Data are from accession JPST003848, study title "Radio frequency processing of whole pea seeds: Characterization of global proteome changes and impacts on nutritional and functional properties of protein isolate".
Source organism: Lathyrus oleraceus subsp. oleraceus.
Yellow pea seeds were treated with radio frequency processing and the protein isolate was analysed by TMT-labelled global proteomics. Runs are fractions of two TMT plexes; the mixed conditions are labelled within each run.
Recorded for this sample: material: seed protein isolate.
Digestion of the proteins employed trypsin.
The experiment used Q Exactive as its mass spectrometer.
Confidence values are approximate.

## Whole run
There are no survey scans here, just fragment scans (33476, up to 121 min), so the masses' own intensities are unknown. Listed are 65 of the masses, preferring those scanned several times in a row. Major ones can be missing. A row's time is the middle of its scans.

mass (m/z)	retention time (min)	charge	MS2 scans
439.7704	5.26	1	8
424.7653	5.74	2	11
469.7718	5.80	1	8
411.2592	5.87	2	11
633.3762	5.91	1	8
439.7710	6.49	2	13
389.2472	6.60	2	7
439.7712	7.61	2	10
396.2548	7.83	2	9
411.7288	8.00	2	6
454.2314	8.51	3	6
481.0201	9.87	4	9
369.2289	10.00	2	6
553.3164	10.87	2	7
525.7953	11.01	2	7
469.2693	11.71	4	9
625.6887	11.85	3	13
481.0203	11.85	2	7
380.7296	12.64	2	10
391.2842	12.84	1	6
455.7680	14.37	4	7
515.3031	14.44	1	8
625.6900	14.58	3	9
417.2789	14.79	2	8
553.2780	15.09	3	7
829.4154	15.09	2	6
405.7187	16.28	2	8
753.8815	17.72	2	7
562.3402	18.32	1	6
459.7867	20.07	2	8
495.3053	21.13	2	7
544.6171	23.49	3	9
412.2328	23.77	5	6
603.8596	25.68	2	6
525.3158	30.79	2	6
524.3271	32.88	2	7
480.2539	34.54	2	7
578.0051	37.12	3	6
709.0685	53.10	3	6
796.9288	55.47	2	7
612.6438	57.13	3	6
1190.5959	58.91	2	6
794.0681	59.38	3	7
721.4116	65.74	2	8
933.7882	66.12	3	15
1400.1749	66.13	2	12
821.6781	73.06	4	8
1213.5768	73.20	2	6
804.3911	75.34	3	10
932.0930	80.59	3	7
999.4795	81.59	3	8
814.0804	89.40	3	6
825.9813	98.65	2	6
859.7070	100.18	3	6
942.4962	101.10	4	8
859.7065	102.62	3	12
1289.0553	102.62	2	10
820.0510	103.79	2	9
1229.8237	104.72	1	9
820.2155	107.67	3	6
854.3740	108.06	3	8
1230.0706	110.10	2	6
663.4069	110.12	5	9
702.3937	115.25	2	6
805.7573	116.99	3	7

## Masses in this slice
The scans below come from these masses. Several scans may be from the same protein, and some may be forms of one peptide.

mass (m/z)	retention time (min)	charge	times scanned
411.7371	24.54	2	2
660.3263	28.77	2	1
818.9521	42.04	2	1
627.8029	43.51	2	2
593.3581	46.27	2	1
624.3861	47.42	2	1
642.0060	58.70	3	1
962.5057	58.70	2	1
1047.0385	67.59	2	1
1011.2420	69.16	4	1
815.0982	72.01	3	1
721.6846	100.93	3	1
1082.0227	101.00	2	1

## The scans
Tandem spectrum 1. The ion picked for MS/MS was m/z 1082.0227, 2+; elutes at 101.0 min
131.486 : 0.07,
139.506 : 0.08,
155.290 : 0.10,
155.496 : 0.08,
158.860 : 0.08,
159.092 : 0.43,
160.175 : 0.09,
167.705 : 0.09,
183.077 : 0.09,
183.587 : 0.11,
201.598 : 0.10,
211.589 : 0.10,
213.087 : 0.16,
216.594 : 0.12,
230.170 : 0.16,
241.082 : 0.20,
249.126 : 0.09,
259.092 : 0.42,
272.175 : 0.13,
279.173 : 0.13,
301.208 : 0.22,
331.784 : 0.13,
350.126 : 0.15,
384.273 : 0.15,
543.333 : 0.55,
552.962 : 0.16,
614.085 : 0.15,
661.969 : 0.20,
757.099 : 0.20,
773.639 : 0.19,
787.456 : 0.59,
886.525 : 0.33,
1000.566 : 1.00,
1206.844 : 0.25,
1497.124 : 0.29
Peptide call: (tmt)-AIEPFVNWLEEAEEEE
Match confidence: 90%
Protein: W2 domain-containing protein (KIW84_033421, A0A9D4XVS8)
Marked peaks:
imm. W	159.092
tag ion	230.170
y2-H2O	259.092
b1	301.208
b3	543.333
b5	787.456
b6	886.525
b7	1000.566

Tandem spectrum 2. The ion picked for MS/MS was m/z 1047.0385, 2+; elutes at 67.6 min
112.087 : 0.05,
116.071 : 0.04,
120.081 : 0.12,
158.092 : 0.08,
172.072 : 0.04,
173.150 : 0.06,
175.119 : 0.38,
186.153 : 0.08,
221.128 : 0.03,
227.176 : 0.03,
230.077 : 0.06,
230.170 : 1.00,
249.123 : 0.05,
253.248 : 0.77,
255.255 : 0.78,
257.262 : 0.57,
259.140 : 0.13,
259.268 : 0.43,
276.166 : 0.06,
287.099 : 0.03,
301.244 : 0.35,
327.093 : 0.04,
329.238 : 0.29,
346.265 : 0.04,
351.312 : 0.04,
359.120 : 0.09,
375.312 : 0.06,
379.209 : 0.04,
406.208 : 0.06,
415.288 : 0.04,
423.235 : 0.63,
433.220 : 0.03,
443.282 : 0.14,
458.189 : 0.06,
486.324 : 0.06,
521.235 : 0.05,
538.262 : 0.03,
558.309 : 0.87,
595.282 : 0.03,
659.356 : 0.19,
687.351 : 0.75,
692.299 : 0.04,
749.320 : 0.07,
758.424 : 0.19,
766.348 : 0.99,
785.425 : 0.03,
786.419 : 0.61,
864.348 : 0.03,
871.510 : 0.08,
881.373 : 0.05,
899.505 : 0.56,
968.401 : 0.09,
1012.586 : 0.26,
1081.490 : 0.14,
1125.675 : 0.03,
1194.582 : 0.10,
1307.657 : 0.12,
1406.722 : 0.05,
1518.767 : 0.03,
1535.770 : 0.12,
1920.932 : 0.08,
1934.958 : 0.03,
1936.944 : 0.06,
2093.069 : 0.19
Peptide call: (tmt)-VNDEVLLLSDGNGDFTR
Match confidence: 99%
Protein: Glutaredoxin-dependent peroxiredoxin (KIW84_031438, A0A9D5AXF8)
Marked peaks:
imm. R-NH3	112.087
imm. F	120.081
y1-NH3	158.092
int GN	172.072
y1	175.119
int FT-CO	221.128
int LL	227.176
int ND	230.077
tag ion	230.170
int FT	249.123
y2-NH3	259.140
y2	276.166
int DGN	287.099
a1	301.244
b1	329.238
int NDE	359.120
y3-NH3	406.208
a2	415.288
y3	423.235
b2	443.282
int NDEV	458.189
y4-NH3	521.235
y4	538.262
b3	558.309
y5	595.282
a4	659.356
b4	687.351
y6-NH3	692.299
y7-NH3	749.320
a5	758.424
y7	766.348
b5	786.419
y8-NH3	864.348
a6	871.510
y8	881.373
b6	899.505
y9	968.401
b7	1012.586
y10	1081.490
b8	1125.675
y11	1194.582
y12	1307.657
y13	1406.722
y14	1535.770
precursor	2093.069

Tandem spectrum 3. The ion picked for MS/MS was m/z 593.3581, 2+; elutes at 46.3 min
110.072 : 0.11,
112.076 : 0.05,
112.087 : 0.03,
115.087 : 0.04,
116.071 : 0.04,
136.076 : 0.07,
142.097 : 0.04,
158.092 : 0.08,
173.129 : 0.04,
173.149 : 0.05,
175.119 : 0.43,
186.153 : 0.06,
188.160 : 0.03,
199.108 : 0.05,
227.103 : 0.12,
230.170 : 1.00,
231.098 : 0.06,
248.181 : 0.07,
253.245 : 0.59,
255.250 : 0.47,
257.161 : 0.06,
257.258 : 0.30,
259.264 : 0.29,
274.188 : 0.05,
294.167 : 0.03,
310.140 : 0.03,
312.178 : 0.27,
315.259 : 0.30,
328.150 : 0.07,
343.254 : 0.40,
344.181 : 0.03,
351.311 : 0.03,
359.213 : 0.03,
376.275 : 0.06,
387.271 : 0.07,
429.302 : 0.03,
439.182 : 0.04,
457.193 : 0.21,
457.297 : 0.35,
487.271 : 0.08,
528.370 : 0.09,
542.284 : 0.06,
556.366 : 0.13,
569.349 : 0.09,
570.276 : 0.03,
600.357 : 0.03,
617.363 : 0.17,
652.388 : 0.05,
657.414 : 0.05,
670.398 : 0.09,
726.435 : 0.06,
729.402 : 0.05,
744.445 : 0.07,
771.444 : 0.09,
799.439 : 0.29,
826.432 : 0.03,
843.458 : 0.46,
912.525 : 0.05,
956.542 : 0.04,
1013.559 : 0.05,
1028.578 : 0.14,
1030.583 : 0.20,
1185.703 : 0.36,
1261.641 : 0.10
Peptide call: (tmt)-LPETEIVR
Match confidence: 99%
Protein: W2 domain-containing protein (KIW84_033421, A0A9D4XVS8)
Marked peaks:
imm. R-NH3	112.087
y1-NH3	158.092
y1	175.119
tag ion	230.170
y2-NH3	257.161
y2	274.188
int PET-H2O	310.140
a1	315.259
int PET	328.150
b1	343.254
int TEI	344.181
y3	387.271
int PETE	457.193
b3	569.349
int PETEI	570.276
y5	617.363
b4-H2O	652.388
b4	670.398
a5	771.444
b5	799.439
y7-NH3	826.432
y7	843.458
b6	912.525
precursor	1185.703

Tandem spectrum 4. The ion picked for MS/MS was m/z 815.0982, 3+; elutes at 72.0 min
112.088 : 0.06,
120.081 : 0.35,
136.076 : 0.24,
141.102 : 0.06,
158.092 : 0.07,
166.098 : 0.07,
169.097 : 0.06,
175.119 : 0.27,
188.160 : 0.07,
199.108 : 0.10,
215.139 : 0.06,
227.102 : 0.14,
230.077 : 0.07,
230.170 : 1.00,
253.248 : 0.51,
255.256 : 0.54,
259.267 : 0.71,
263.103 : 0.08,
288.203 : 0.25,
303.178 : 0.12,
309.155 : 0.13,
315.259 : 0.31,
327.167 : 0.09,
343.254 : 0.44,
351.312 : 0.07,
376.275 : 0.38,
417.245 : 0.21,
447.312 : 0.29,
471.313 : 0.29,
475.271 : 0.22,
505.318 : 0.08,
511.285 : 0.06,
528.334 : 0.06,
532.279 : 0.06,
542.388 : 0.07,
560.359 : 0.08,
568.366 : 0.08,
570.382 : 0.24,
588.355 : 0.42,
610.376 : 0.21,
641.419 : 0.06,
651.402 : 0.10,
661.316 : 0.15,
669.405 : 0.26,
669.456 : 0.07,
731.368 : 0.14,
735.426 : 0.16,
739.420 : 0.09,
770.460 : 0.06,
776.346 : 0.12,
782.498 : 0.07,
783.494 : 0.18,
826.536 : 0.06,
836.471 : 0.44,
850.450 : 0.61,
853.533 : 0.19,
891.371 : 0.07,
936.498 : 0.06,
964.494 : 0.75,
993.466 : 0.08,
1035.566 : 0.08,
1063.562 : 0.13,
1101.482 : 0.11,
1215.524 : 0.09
Peptide call: (tmt)-SGTLFDNVVITDDPEYAK(tmt) isolated at M+1
Match confidence: 99%
Protein: Calreticulin (KIW84_064128, A0A9D4WAS3)
Marked peaks:
imm. F	120.081
imm. Y	136.076
tag ion	230.170
y1	376.275
y2	447.312
b3	475.271
a4	560.359
b4	588.355
y3	610.376
b5	735.426
y4	739.420
y5	836.471
b6	850.450
a7	936.498
b7	964.494
a8	1035.566
b8	1063.562

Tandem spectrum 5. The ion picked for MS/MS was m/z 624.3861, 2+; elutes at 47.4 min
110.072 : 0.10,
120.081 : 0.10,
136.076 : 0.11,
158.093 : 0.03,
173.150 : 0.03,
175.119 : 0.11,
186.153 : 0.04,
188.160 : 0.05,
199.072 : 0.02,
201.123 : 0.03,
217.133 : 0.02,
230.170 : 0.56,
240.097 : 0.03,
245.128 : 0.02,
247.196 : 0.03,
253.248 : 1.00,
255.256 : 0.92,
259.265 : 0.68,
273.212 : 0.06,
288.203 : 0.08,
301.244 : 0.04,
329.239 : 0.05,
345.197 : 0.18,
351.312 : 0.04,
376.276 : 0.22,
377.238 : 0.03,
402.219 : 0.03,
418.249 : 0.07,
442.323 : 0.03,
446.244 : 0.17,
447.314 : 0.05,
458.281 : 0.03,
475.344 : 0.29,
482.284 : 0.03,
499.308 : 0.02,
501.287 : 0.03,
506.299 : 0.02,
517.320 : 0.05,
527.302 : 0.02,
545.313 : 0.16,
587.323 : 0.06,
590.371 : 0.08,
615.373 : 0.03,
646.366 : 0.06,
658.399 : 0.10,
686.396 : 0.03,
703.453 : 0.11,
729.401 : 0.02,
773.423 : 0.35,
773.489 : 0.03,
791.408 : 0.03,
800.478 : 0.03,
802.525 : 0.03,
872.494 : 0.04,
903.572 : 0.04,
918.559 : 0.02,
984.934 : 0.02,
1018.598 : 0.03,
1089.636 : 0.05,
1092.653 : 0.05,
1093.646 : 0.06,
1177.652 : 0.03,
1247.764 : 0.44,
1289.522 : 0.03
Peptide call: (tmt)-DTVLDVK(tmt)
Match confidence: 99%
Protein: Ubiquitin receptor RAD23 (KIW84_036252, A0A9D5B6S2)
Marked peaks:
tag ion	230.170
b1	345.197
y1	376.276
a2	418.249
b2	446.244
y2	475.344
a3	517.320
b3-H2O	527.302
b3	545.313
y3	590.371
precursor-H2O^2+	615.373
b4	658.399
y4	703.453
b5	773.423
y5	802.525
b6	872.494
y6	903.572
precursor	1247.764

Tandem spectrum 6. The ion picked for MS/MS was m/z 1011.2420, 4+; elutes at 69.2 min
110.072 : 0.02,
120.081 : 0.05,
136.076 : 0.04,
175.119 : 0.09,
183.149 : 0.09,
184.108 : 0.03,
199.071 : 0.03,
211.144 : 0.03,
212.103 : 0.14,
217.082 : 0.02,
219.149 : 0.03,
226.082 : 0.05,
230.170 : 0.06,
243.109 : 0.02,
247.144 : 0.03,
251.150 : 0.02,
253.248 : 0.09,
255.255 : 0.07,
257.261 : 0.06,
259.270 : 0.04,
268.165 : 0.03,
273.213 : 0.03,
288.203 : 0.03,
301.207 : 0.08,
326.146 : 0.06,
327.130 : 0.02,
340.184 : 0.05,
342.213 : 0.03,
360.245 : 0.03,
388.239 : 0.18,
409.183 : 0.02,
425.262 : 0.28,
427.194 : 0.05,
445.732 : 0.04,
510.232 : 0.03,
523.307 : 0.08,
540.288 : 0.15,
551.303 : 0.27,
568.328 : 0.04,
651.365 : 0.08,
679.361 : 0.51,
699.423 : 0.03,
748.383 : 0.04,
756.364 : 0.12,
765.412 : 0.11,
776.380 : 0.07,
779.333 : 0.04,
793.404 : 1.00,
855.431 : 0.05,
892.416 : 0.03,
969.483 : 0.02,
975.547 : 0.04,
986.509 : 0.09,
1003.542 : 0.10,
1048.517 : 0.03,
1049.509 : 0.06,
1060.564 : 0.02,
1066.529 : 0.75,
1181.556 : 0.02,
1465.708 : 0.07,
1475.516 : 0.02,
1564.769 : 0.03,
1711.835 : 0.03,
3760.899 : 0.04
Peptide call: (tmt)-ASYQNPLGGQSENDPNNTTIFVGNLDPNVTDDHLR
Match confidence: 99%
Protein: Polyadenylate-binding protein rbp45 (KIW84_014910, A0A9D5BPB5)
Marked peaks:
imm. H	110.072
imm. F	120.081
imm. Y	136.076
y1	175.119
int PL-CO	183.149
int NP-CO	184.108
int SE-H2O	199.071
int PL	211.144
int NP	212.103
int SE	217.082
int FV-CO	219.149
tag ion	230.170
int QN	243.109
int FV	247.144
int HL	251.150
int PLG	268.165
a1	273.213
y2	288.203
b1	301.207
int PNN	326.146
int NDP	327.130
a2	360.245
b2	388.239
y3	425.262
int PNNT	427.194
a3	523.307
y4	540.288
b3	551.303
a4	651.365
b4	679.361
y6	756.364
a5	765.412
b5-NH3	776.380
b5	793.404
y7	855.431
y8	969.483
a7	975.547
b7-NH3	986.509
b7	1003.542
y9-H2O	1048.517
y9-NH3	1049.509
b8	1060.564
y9	1066.529
y10	1181.556
y13	1465.708
y14	1564.769
y15	1711.835

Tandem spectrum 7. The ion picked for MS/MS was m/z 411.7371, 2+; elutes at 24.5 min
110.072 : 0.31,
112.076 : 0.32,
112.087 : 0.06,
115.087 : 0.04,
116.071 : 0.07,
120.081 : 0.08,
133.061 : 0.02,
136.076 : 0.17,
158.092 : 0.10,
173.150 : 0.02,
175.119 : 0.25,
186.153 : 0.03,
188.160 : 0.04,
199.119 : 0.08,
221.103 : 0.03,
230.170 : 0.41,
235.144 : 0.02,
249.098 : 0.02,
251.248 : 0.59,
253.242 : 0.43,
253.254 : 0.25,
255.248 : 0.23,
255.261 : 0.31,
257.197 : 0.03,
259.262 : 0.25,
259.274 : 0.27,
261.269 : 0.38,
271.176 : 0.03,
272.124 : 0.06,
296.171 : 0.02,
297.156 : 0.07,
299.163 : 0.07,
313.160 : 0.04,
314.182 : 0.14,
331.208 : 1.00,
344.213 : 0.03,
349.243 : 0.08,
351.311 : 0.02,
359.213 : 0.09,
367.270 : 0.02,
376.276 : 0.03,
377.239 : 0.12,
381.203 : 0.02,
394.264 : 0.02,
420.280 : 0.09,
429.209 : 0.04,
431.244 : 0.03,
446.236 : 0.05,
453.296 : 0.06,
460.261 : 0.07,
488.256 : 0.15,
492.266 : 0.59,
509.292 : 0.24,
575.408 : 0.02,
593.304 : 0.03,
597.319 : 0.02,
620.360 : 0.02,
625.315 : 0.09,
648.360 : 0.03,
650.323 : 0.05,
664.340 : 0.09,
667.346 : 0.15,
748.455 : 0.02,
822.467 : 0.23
Peptide call: no reliable match

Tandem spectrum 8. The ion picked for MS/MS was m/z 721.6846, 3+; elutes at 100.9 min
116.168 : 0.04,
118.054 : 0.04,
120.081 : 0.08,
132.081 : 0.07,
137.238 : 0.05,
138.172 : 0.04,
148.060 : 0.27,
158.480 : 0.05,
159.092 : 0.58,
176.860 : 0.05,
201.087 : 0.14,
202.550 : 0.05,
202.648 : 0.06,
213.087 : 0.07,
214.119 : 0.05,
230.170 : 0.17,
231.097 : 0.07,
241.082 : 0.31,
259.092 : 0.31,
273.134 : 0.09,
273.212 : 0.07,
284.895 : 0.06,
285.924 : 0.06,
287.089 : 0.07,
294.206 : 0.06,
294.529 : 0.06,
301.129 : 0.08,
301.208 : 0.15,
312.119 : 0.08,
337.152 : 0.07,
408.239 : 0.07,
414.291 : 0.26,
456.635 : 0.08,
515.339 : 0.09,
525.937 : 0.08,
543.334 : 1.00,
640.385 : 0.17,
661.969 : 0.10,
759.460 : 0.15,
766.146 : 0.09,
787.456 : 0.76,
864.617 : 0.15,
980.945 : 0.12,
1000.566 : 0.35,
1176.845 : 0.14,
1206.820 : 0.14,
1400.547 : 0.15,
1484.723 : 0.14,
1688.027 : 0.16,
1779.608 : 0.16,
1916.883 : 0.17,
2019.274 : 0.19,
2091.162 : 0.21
The same neutral mass as scan 1, at another charge and at about the same time. Recurring here: scan 1's b1, b3, b5 and b7.
Peptide call: (tmt)-AIEPFVNWLEEAEEEE
Match confidence: 90%
Protein: W2 domain-containing protein (KIW84_033421, A0A9D4XVS8)
Marked peaks:
imm. F	120.081
y1	148.060
imm. W	159.092
int EA	201.087
int VN	214.119
tag ion	230.170
y2-H2O	259.092
int NW-CO	273.134
a1	273.212
int NW	301.129
b1	301.208
b2	414.291
a3	515.339
b3	543.334
b4	640.385
a5	759.460
b5	787.456
b7	1000.566

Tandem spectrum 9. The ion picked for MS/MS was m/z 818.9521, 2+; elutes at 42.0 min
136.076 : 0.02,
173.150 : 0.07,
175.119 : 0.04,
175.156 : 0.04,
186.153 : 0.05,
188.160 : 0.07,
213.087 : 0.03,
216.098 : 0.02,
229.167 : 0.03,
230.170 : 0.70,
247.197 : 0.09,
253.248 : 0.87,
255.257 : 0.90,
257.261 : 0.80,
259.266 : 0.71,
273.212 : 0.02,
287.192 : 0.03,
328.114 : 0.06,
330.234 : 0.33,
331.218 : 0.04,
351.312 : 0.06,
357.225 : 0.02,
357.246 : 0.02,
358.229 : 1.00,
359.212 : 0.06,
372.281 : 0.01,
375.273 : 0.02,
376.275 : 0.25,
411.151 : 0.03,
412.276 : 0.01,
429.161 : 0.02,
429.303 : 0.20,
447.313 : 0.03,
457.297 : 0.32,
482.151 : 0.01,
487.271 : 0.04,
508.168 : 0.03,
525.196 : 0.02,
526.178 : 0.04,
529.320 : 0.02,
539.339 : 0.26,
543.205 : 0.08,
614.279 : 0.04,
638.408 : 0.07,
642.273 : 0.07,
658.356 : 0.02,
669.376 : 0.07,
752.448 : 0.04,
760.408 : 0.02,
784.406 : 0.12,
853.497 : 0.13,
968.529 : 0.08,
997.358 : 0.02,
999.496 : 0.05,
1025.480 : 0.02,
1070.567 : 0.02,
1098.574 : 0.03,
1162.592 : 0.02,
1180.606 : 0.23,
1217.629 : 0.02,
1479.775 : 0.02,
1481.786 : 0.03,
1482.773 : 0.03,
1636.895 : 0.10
Peptide call: (tmt)-QVPDDTNVYK(tmt)
Match confidence: 99%
Protein: Prefoldin subunit 1 (KIW84_044848, A0A9D4XLA0)
Marked peaks:
imm. Y	136.076
tag ion	230.170
int PDD	328.114
a1	330.234
b1	358.229
y1	376.275
int PDDT	429.161
a2	429.303
b2	457.297
y2	539.339
int PDDTN	543.205
y3	638.408
int PDDTNV	642.273
b4	669.376
y4	752.448
b5	784.406
y5	853.497
y6	968.529
b7	999.496
y8-H2O	1162.592
y8	1180.606
precursor	1636.895

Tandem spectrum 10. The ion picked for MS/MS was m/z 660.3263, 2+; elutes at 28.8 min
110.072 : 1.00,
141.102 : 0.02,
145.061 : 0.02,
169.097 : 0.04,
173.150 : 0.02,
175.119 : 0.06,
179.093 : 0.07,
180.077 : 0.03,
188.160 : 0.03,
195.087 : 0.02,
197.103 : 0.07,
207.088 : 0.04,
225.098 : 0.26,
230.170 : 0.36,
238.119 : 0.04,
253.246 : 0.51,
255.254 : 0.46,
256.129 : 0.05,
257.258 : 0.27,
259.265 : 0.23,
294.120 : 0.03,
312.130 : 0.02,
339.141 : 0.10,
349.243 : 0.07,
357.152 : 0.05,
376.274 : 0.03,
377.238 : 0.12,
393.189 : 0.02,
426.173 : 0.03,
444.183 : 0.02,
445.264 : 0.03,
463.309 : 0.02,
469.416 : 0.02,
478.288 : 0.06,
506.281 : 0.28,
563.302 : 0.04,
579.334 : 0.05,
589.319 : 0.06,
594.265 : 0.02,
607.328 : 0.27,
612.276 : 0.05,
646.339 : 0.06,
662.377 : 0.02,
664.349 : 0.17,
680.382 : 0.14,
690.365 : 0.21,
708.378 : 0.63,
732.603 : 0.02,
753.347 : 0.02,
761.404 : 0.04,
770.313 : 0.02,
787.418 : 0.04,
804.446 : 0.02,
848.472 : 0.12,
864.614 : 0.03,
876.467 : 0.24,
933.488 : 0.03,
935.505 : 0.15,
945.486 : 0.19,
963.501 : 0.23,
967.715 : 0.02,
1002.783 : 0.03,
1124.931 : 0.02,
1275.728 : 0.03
Peptide call: (tmt)-FETTPASHSGG
Match confidence: 99%
Protein: Adenylyl cyclase-associated protein (KIW84_074285, A0A9D5A099)
Marked peaks:
imm. H	110.072
int PA-CO	141.102
int SG	145.061
int PA	169.097
int SH-CO	197.103
int SH-H2O	207.088
int SH	225.098
tag ion	230.170
int PAS-H2O	238.119
int PAS	256.129
int SHS-H2O	294.120
int SHS	312.130
y4-H2O	339.141
a1	349.243
y4	357.152
b1	377.238
int PASH	393.189
y5-H2O	426.173
y5	444.183
a2	478.288
b2	506.281
a3	579.334
b3-H2O	589.319
y7-H2O	594.265
b3	607.328
y7	612.276
a4	680.382
b4-H2O	690.365
b4	708.378
b5-H2O	787.418
a6	848.472
b6	876.467
a7	935.505
b7-H2O	945.486
b7	963.501

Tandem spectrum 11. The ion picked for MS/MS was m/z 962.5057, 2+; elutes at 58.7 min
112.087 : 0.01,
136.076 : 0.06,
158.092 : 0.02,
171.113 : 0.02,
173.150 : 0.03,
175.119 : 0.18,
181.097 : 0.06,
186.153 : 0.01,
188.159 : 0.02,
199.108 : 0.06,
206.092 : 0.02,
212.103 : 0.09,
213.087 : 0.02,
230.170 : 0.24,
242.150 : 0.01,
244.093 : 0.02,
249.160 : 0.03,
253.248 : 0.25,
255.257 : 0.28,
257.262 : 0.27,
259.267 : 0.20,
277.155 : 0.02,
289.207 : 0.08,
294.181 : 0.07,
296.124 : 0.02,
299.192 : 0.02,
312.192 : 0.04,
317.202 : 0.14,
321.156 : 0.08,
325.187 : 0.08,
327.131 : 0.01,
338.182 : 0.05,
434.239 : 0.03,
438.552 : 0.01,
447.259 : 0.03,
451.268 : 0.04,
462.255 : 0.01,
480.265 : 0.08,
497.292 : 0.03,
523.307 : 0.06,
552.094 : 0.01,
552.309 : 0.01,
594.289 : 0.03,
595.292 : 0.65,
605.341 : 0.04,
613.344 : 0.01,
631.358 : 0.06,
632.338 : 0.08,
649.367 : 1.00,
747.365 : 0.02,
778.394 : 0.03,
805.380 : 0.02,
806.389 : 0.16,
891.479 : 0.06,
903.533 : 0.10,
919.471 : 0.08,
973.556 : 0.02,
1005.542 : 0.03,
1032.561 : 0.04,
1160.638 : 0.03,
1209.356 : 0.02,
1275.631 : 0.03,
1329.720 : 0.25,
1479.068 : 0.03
Peptide call: (tmt)-SYDPNIIQDPTIYR
Match confidence: 99%
Protein: Cyanate hydratase (CYN, A0A9D4W7E6)
Marked peaks:
imm. R-NH3	112.087
imm. Y	136.076
y1-NH3	158.092
int PT-CO	171.113
y1	175.119
int PT-H2O	181.097
int PT	199.108
int PN	212.103
int DP	213.087
tag ion	230.170
int IQ	242.150
int QD	244.093
int IY-CO	249.160
int IY	277.155
a1	289.207
int PTI-H2O	294.181
int PTI	312.192
b1	317.202
y2-NH3	321.156
int PNI	325.187
int DPN	327.131
y2	338.182
y3-NH3	434.239
y3	451.268
b2-H2O	462.255
b2	480.265
y4	552.309
b3	595.292
y5-H2O	631.358
y5-NH3	632.338
y5	649.367
y6-NH3	747.365
a5	778.394
b5	806.389
a6	891.479
b6	919.471
y8	1005.542
b7	1032.561
b9	1275.631
y11	1329.720

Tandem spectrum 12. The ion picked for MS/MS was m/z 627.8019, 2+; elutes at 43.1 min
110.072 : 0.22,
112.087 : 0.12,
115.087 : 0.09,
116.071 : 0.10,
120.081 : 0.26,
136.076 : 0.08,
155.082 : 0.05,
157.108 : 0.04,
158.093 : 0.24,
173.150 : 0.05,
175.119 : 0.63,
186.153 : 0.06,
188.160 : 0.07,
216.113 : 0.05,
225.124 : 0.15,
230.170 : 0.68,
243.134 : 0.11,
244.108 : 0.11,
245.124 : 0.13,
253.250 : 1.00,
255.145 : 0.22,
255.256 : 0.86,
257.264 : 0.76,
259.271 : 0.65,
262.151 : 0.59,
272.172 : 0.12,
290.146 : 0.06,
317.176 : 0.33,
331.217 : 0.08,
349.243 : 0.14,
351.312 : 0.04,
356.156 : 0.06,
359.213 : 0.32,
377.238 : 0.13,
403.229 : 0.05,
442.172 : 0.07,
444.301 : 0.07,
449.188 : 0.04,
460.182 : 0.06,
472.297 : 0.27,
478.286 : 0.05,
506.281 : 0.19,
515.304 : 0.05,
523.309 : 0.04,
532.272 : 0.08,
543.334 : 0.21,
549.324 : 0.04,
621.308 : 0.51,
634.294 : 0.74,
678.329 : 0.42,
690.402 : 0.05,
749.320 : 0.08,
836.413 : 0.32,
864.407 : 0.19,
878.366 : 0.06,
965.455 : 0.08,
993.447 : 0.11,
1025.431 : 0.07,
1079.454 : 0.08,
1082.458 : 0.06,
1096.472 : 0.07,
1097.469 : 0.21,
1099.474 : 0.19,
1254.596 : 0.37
Peptide call: (tmt)-FEDGWESR
Match confidence: 99%
Protein: Calreticulin (KIW84_064128, A0A9D4WAS3)
Marked peaks:
imm. R-NH3	112.087
imm. F	120.081
y1-H2O	157.108
y1-NH3	158.093
y1	175.119
tag ion	230.170
y2-NH3	245.124
y2	262.151
a1	349.243
b1	377.238
int GWES	460.182
a2	478.286
b2	506.281
b3	621.308
y5	634.294
b4	678.329
y6	749.320
a5	836.413
b5	864.407
y7	878.366
a6	965.455
b6	993.447
precursor	1254.596

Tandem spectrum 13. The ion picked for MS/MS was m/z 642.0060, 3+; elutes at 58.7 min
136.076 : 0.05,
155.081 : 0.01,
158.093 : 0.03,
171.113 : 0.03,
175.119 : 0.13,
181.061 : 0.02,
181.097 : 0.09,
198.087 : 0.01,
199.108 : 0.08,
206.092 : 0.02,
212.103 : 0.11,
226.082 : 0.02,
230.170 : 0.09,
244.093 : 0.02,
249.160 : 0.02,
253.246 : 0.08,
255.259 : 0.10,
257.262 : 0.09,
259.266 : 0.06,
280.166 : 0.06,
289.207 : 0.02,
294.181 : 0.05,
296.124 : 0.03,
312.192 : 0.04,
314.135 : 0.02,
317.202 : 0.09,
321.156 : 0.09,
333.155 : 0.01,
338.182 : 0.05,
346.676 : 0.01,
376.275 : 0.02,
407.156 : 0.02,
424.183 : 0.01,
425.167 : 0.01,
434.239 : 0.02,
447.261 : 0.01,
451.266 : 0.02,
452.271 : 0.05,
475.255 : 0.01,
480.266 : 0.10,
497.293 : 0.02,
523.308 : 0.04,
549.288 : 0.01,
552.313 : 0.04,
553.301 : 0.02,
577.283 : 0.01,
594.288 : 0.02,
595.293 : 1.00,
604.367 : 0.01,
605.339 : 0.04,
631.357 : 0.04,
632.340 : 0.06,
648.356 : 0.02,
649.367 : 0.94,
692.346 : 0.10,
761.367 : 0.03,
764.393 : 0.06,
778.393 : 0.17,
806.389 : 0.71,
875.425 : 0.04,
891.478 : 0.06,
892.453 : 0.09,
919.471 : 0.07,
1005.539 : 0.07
Same neutral mass as scan 11, in a different charge state and at about the same time. Shared peaks include that scan's b5, b6, y1, y2, y3, y4, y5 and y8.
Peptide call: (tmt)-SYDPNIIQDPTIYR
Match confidence: 99%
Protein: Cyanate hydratase (CYN, A0A9D4W7E6)
Marked peaks:
imm. Y	136.076
y1-NH3	158.093
int PT-CO	171.113
y1	175.119
int PT-H2O	181.097
int PT	199.108
int PN	212.103
tag ion	230.170
int QD	244.093
a1	289.207
int PTI-H2O	294.181
int DPT-H2O	296.124
int PTI	312.192
int DPT	314.135
b1	317.202
y2-NH3	321.156
y2	338.182
y3-NH3	434.239
y3	451.266
a2	452.271
int PTIY	475.255
b2	480.266
y4	552.313
b3-H2O	577.283
b3	595.293
y5-H2O	631.357
y5-NH3	632.340
y5	649.367
b4	692.346
y6	764.393
a5	778.393
b5	806.389
y7-NH3	875.425
a6	891.478
y7	892.453
b6	919.471
y8	1005.539

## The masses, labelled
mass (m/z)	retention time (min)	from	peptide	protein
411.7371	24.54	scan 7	unlabelled	-
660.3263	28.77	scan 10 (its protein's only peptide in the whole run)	(tmt)-FETTPASHSGG	Adenylyl cyclase-associated protein (A0A9D5A099) (rests on one peptide)
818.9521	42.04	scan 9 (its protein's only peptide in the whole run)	(tmt)-QVPDDTNVYK(tmt)	Prefoldin subunit 1 (A0A9D4XLA0) (rests on one peptide)
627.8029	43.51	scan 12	(tmt)-FEDGWESR	Calreticulin (A0A9D4WAS3)
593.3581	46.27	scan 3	(tmt)-LPETEIVR	W2 domain-containing protein (A0A9D4XVS8)
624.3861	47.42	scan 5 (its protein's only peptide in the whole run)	(tmt)-DTVLDVK(tmt)	Ubiquitin receptor RAD23 (A0A9D5B6S2) (rests on one peptide)
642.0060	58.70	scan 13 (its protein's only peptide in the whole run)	(tmt)-SYDPNIIQDPTIYR	CYN (rests on one peptide)
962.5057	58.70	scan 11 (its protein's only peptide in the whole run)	(tmt)-SYDPNIIQDPTIYR	CYN (rests on one peptide)
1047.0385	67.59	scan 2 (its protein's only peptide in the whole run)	(tmt)-VNDEVLLLSDGNGDFTR	Glutaredoxin-dependent peroxiredoxin (A0A9D5AXF8) (rests on one peptide)
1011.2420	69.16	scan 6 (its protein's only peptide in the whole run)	(tmt)-ASYQNPLGGQSENDPNNTTIFVGNLDPNVTDDHLR	Polyadenylate-binding protein rbp45 (A0A9D5BPB5) (rests on one peptide)
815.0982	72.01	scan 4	(tmt)-SGTLFDNVVITDDPEYAK(tmt) isolated at M+1	Calreticulin (A0A9D4WAS3)
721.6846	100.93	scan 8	(tmt)-AIEPFVNWLEEAEEEE	W2 domain-containing protein (A0A9D4XVS8)
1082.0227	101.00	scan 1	(tmt)-AIEPFVNWLEEAEEEE	W2 domain-containing protein (A0A9D4XVS8)

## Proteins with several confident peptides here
- Scans 1, 3 and 8: 2 peptides of W2 domain-containing protein (KIW84_033421, A0A9D4XVS8). These scans cover residues 286-293 and 396-411 of its 411 residues.
- Scans 4 and 12: 2 peptides of Calreticulin (KIW84_064128, A0A9D4WAS3). These scans cover residues 32-39 and 328-345 of its 419 residues.